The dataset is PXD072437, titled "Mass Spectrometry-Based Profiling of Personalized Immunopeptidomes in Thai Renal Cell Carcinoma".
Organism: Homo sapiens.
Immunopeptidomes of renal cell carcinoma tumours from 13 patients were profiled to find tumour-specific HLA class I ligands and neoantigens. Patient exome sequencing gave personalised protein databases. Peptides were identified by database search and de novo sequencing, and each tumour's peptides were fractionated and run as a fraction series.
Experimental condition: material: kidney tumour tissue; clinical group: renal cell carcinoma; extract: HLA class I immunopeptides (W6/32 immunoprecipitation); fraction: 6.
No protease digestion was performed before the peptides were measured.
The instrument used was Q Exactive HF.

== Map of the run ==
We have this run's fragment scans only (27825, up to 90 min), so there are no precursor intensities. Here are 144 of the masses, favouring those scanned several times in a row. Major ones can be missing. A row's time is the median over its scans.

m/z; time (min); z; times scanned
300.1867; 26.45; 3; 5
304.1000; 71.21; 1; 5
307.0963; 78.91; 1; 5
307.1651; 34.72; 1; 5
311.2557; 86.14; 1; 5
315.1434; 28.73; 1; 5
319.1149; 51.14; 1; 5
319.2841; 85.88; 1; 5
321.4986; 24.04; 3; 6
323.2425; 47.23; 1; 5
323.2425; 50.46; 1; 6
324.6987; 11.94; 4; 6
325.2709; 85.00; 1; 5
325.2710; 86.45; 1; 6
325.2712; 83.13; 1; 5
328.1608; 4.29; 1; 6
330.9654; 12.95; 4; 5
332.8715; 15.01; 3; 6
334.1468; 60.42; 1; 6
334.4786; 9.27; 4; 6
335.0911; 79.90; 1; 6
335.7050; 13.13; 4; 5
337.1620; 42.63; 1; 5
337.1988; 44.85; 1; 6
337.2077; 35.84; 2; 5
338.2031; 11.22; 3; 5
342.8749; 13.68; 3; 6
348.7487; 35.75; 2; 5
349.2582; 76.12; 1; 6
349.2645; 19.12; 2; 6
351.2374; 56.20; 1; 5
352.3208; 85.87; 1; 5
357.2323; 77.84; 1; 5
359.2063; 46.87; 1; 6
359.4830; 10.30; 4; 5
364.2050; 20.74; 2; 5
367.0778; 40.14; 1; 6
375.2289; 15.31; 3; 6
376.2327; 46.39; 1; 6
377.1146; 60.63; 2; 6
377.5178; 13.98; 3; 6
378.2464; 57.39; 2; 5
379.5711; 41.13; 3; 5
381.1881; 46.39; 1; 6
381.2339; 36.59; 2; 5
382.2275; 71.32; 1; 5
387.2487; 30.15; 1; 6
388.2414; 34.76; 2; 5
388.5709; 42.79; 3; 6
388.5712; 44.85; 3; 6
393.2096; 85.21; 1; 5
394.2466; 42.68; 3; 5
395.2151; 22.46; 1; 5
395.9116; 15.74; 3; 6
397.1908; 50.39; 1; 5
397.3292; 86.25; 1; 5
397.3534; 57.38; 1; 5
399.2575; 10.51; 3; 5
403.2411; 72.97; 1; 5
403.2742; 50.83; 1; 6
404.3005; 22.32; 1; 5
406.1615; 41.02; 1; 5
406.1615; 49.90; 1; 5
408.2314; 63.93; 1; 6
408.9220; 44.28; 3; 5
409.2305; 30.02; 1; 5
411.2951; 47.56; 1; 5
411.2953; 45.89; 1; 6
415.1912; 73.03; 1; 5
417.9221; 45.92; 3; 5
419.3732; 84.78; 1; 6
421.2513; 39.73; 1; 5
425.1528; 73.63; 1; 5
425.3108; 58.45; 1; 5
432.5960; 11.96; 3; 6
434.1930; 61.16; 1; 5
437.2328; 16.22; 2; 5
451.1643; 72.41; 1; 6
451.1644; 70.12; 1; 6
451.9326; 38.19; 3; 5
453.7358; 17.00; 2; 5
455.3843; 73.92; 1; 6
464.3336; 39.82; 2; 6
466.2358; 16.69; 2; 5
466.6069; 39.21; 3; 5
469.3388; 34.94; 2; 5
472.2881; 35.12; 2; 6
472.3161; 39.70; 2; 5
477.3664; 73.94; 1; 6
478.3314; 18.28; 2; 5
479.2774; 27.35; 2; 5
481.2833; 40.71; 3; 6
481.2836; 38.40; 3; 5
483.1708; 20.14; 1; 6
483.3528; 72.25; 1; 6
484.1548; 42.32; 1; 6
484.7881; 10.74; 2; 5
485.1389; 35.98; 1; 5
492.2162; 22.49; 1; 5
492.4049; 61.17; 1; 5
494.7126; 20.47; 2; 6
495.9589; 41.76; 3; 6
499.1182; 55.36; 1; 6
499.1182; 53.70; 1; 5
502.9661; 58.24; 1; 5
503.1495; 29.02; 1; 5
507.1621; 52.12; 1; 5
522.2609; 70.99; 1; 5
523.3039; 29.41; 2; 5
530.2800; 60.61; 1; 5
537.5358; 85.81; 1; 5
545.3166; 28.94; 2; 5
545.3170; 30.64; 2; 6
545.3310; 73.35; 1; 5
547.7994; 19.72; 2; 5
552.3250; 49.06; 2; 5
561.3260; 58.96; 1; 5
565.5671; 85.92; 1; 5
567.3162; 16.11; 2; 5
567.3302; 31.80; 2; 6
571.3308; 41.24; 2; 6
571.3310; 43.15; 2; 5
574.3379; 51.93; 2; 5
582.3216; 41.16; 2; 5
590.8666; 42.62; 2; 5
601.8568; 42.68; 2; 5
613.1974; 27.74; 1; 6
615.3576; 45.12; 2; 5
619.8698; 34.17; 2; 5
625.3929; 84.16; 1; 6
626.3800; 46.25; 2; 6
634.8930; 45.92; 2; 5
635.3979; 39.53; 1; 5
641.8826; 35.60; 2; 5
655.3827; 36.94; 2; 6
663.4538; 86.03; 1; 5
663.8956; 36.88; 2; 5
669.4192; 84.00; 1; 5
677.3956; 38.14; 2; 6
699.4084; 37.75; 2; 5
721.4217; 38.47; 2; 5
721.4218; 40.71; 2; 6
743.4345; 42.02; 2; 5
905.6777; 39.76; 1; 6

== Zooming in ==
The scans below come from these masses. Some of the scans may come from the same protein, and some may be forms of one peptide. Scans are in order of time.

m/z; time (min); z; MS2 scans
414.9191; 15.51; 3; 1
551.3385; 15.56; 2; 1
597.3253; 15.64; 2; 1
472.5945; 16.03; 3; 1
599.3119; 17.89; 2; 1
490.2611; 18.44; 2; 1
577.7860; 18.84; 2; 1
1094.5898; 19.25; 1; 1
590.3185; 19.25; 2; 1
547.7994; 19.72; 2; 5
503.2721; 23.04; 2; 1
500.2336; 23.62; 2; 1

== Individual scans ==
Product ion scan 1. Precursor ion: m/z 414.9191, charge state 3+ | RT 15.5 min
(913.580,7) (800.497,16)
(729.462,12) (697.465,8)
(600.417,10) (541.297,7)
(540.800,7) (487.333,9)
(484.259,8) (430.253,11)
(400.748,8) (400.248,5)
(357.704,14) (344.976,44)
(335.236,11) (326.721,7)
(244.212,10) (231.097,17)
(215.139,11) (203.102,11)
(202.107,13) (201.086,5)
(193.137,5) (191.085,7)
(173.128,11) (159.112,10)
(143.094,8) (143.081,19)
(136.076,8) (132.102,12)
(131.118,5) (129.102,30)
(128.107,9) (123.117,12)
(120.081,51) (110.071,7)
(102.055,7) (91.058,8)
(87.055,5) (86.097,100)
First choice: VTELAELIRAK
Confidence: near certain
Source protein: Guanylate-binding protein 4 (GBP4, Q96PP9)
Assigned peaks: 86.097 -> immonium L/I, 102.055 -> immonium E, 129.102 -> y1-18, 173.128 -> a2, 400.748 -> y7^2, 487.333 -> y4, 600.417 -> y5, 729.462 -> y6, 800.497 -> y7, 913.580 -> y8

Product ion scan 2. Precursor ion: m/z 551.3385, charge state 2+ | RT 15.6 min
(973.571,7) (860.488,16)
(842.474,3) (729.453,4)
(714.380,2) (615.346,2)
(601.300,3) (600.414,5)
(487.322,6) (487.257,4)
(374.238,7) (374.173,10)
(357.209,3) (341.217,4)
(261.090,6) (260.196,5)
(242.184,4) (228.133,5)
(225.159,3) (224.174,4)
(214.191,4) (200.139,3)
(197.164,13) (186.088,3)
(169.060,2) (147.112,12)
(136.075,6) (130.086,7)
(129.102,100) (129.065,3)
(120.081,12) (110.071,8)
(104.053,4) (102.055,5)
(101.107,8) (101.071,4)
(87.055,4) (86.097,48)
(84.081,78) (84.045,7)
First choice: KEMLLLNLK
Confidence: near certain
Source protein: Ubiquitin carboxyl-terminal hydrolase 26 (USP26, Q9BXU7)
Assigned peaks: 84.045 -> immonium E-18, 84.081 -> immonium K-17, 86.097 -> immonium L/I, 87.055 -> immonium N, 101.107 -> a1, 102.055 -> immonium E, 104.053 -> immonium M, 129.102 -> y1-18, 130.086 -> y1-17, 147.112 -> y1, 242.184 -> y2-18, 260.196 -> y2, 341.217 -> internal LLN, 357.209 -> y3-17, 374.173 -> internal EML, 374.238 -> y3, 487.257 -> internal EMLL, 487.322 -> y4, 615.346 -> b5, 842.474 -> b7, 973.571 -> y8

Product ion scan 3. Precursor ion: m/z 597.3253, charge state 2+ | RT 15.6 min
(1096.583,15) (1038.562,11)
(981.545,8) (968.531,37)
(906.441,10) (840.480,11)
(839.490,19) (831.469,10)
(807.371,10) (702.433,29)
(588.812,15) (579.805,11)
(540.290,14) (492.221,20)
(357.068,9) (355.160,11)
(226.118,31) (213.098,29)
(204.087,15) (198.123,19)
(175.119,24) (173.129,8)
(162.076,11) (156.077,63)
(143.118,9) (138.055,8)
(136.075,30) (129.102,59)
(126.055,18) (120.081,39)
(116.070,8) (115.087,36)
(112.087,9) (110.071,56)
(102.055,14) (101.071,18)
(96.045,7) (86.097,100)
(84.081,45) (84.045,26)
First choice: PQEMLRLLGH
Confidence: near certain
Source protein: NADPH:adrenodoxin oxidoreductase, mitochondrial (FDXR, P22570)
Assigned peaks: 84.045 -> immonium E-18, 86.097 -> immonium L/I, 101.071 -> immonium Q, 102.055 -> immonium E, 110.071 -> immonium H, 112.087 -> immonium R-17, 156.077 -> y1, 198.123 -> a2, 213.098 -> y2, 226.118 -> b2, 355.160 -> b3, 540.290 -> y9-17^2, 588.812 -> p-17^2, 839.490 -> y7, 968.531 -> y8, 981.545 -> b8, 1038.562 -> b9, 1096.583 -> y9

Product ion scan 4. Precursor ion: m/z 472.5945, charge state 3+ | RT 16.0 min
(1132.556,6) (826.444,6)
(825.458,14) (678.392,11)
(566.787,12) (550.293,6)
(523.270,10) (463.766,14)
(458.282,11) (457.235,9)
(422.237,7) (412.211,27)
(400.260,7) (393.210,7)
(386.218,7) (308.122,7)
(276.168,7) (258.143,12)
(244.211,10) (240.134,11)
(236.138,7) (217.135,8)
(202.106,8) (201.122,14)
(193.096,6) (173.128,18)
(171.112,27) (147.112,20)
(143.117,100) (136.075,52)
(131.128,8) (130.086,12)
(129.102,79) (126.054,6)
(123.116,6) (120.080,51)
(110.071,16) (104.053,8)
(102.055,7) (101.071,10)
First choice: AVLSGYFKQFQK
Confidence: near certain
Source protein: Protein PRRC2C (PRRC2C, Q9Y520)
Assigned peaks: 101.071 -> immonium Q, 120.080 -> immonium F, 129.102 -> y1-18, 130.086 -> y1-17, 136.075 -> immonium Y, 143.117 -> a2, 147.112 -> y1, 171.112 -> b2, 173.128 -> internal LS-28, 201.122 -> internal LS, 258.143 -> y2-17, 276.168 -> internal FK, 308.122 -> internal SGY, 422.237 -> y3, 523.270 -> y8^2, 550.293 -> y4, 566.787 -> y9^2, 678.392 -> y5, 825.458 -> y6, 1132.556 -> y9

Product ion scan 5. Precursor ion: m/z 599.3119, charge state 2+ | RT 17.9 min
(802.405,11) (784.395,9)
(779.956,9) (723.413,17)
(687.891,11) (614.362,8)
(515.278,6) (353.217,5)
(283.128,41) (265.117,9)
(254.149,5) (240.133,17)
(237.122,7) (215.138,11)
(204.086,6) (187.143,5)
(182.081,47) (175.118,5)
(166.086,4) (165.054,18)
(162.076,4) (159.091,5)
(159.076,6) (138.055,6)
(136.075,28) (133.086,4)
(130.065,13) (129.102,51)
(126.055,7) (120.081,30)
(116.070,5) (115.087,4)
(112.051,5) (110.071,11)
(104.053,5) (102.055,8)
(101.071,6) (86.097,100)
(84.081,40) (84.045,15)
First choice: ASVKEWTITY
Confidence: very likely
Source protein: WD repeat-containing protein 1 (WDR1, O75083)
Assigned peaks: 84.045 -> immonium E-18, 84.081 -> immonium K-17, 86.097 -> immonium L/I, 102.055 -> immonium E, 136.075 -> immonium Y, 159.076 -> b2, 159.091 -> immonium W, 182.081 -> y1, 187.143 -> internal TI-28, 215.138 -> internal TI, 240.133 -> b3-18, 265.117 -> y2-18, 283.128 -> y2, 515.278 -> b5, 784.395 -> b7-18, 802.405 -> b7

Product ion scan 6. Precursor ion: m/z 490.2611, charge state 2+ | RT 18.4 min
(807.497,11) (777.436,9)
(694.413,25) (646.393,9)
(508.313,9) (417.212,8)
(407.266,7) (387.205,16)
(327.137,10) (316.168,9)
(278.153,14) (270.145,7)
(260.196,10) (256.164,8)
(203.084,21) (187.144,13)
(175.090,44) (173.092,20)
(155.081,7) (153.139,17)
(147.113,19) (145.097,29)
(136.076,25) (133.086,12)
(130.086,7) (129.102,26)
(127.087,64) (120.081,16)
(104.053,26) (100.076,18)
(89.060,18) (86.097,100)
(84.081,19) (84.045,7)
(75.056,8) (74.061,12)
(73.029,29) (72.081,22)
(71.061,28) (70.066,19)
First choice: AMMAIAIMK
Confidence: near certain
Source protein: Secretory carrier-associated membrane protein 4 (SCAMP4, Q969E2)
Assigned peaks: 84.081 -> immonium K-17, 86.097 -> immonium L/I, 104.053 -> immonium M, 129.102 -> y1-18, 130.086 -> y1-17, 147.113 -> y1, 175.090 -> a2, 203.084 -> b2, 256.164 -> internal AIA, 278.153 -> y2, 316.168 -> internal MAI, 387.205 -> internal MAIA, 646.393 -> y6, 777.436 -> y7

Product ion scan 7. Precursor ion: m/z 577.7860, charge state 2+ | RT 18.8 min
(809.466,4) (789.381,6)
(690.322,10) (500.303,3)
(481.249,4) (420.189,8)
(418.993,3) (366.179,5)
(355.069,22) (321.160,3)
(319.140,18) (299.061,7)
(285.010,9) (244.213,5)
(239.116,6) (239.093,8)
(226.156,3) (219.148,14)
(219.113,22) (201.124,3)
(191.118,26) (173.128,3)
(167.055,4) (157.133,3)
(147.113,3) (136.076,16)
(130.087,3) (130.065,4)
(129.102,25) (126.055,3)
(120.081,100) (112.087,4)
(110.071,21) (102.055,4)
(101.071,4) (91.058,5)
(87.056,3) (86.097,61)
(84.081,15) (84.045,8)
First choice: FAFVGNVTHY
Confidence: near certain
Source protein: ATP-binding cassette sub-family A member 2 (ABCA2, Q9BZC7)
Assigned peaks: 87.056 -> immonium N, 110.071 -> immonium H, 120.081 -> immonium F, 136.076 -> immonium Y, 173.128 -> internal VT-28, 191.118 -> a2, 201.124 -> internal VT, 219.113 -> b2, 239.116 -> internal TH, 319.140 -> y2, 366.179 -> b3, 420.189 -> y3, 690.322 -> y6, 789.381 -> y7

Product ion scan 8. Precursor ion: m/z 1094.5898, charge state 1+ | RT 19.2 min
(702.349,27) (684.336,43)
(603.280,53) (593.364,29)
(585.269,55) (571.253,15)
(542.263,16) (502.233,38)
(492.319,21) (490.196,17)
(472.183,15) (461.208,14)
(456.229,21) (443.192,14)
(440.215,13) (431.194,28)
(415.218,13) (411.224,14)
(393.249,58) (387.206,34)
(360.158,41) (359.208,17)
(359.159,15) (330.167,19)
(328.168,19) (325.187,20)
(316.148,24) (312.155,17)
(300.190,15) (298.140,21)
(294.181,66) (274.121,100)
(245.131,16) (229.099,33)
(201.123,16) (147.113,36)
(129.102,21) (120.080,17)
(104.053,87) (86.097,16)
First choice: AAMLDTVVFK
Confidence: near certain
Source protein: 26S proteasome non-ATPase regulatory subunit 14 (PSMD14, O00487)
Assigned peaks: 86.097 -> immonium L/I, 104.053 -> immonium M, 120.080 -> immonium F, 129.102 -> y1-18, 147.113 -> y1, 201.123 -> internal TV, 245.131 -> internal ML, 274.121 -> b3, 294.181 -> y2, 298.140 -> internal DTV-18, 300.190 -> internal TVV, 312.155 -> internal LDT-18, 316.148 -> internal DTV, 330.167 -> internal LDT, 359.208 -> a4, 360.158 -> internal MLD, 387.206 -> b4, 393.249 -> y3, 415.218 -> internal DTVV, 431.194 -> internal AMLD, 461.208 -> internal MLDT, 492.319 -> y4, 502.233 -> b5, 585.269 -> b6-18, 593.364 -> y5, 603.280 -> b6, 684.336 -> b7-18, 702.349 -> b7

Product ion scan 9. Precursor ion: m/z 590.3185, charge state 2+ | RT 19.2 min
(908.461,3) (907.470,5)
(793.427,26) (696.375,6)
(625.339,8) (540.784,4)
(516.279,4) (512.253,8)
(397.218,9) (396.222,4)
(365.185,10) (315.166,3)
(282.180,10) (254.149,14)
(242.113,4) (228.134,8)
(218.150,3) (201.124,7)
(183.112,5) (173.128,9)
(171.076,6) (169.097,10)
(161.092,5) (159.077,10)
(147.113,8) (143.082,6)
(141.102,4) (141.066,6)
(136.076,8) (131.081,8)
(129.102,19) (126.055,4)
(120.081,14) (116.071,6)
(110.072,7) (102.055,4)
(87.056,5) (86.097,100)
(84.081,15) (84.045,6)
First choice: STAEEIFAIAK
Confidence: toss-up
Source protein: DNA polymerase kappa (POLK, Q9UBT6), if the peptide is right
Assigned peaks: 84.045 -> immonium E-18, 84.081 -> immonium K-17, 86.097 -> immonium L/I, 102.055 -> immonium E, 120.081 -> immonium F, 129.102 -> y1-18, 147.113 -> y1, 161.092 -> a2, 171.076 -> b2-18, 201.124 -> y2-17, 218.150 -> y2, 242.113 -> b3-18

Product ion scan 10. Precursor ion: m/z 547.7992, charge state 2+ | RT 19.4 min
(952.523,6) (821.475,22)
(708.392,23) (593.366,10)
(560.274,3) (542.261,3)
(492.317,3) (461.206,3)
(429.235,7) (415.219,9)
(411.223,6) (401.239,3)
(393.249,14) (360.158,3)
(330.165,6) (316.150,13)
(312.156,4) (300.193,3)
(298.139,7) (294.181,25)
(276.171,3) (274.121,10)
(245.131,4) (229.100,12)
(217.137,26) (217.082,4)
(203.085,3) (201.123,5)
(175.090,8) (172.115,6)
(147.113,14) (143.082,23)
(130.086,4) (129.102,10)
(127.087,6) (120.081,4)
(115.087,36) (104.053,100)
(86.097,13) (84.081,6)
Same neutral mass as scan 8, in a different charge state and at about the same time. Recurring here: scan 8's b3, y1, y2, y3, y4 and y5.
First choice: AAMLDTVVFK
Confidence: near certain
Source protein: 26S proteasome non-ATPase regulatory subunit 14 (PSMD14, O00487)
Assigned peaks: 84.081 -> immonium K-17, 86.097 -> immonium L/I, 104.053 -> immonium M, 115.087 -> a2, 120.081 -> immonium F, 129.102 -> y1-18, 130.086 -> y1-17, 143.082 -> b2, 147.113 -> y1, 175.090 -> internal AM-28, 201.123 -> internal TV, 203.085 -> internal AM, 217.082 -> internal DT, 217.137 -> internal ML-28, 245.131 -> internal ML, 274.121 -> b3, 276.171 -> y2-18, 294.181 -> y2, 298.139 -> internal DTV-18, 300.193 -> internal TVV, 312.156 -> internal LDT-18, 316.150 -> internal DTV, 330.165 -> internal LDT, 360.158 -> internal MLD, 393.249 -> y3, 415.219 -> internal DTVV, 429.235 -> internal LDTV, 461.206 -> internal MLDT, 492.317 -> y4, 593.366 -> y5, 708.392 -> y6, 821.475 -> y7, 952.523 -> y8

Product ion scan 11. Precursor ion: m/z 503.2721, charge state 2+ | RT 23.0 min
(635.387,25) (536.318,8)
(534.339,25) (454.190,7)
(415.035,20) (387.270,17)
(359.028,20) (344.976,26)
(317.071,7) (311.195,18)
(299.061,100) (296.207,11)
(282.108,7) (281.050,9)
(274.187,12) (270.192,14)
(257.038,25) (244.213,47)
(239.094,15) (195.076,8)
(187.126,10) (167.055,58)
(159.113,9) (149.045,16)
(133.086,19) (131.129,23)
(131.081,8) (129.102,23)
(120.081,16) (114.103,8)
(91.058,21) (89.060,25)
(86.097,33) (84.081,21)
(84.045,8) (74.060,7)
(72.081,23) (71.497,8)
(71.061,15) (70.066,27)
First choice: [Gln->pyro-Glu]-QTSATFLRV
Confidence: near certain
Source protein: 26S proteasome regulatory subunit 4 (PSMC1, P62191)
Assigned peaks: 72.081 -> immonium V, 74.060 -> immonium T, 84.045 -> a1, 86.097 -> immonium L/I, 120.081 -> immonium F, 195.076 -> b2-18, 274.187 -> y2, 282.108 -> b3-18, 387.270 -> y3, 454.190 -> b5-18, 534.339 -> y4, 635.387 -> y5

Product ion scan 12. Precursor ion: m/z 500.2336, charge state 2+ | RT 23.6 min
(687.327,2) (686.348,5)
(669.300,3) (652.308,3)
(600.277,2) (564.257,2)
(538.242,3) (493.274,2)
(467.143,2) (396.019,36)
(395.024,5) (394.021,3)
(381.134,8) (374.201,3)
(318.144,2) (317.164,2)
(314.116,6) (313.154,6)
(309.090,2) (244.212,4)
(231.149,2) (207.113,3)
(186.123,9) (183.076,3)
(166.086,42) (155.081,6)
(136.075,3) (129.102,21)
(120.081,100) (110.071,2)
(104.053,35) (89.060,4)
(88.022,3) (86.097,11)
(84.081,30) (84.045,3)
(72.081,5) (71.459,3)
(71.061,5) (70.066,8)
First choice: [Gln->pyro-Glu]-QAMGKTSFF
Confidence: near certain
Source protein: Cytokine-like nuclear factor N-PAC (GLYR1, Q49A26)
Assigned peaks: 84.045 -> a1, 84.081 -> immonium K-17, 104.053 -> immonium M, 120.081 -> immonium F, 155.081 -> a2, 166.086 -> y1, 183.076 -> b2, 186.123 -> internal GK, 313.154 -> y2, 314.116 -> b3, 317.164 -> internal MGK, 374.201 -> internal GKTS, 600.277 -> b6, 669.300 -> b7-18, 686.348 -> y6

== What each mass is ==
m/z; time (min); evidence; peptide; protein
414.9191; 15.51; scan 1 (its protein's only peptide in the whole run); VTELAELIRAK; GBP4 (rests on one peptide)
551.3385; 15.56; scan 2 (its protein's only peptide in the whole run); KEMLLLNLK; USP26 (rests on one peptide)
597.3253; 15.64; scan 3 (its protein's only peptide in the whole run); PQEMLRLLGH; FDXR (rests on one peptide)
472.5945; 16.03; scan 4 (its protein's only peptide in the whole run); AVLSGYFKQFQK; PRRC2C (rests on one peptide)
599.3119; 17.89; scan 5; ASVKEWTITY; WDR1
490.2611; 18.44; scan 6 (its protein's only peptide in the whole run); AMMAIAIMK; SCAMP4 (rests on one peptide)
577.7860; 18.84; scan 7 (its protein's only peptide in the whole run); FAFVGNVTHY; ABCA2 (rests on one peptide)
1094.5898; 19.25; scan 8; AAMLDTVVFK; PSMD14
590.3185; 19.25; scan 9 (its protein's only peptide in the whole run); STAEEIFAIAK (uncertain); POLK, if the peptide is right (rests on one peptide)
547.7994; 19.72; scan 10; AAMLDTVVFK; PSMD14
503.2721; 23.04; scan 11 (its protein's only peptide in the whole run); [Gln->pyro-Glu]-QTSATFLRV; PSMC1 (rests on one peptide)
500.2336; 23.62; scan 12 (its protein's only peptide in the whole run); [Gln->pyro-Glu]-QAMGKTSFF; GLYR1 (rests on one peptide)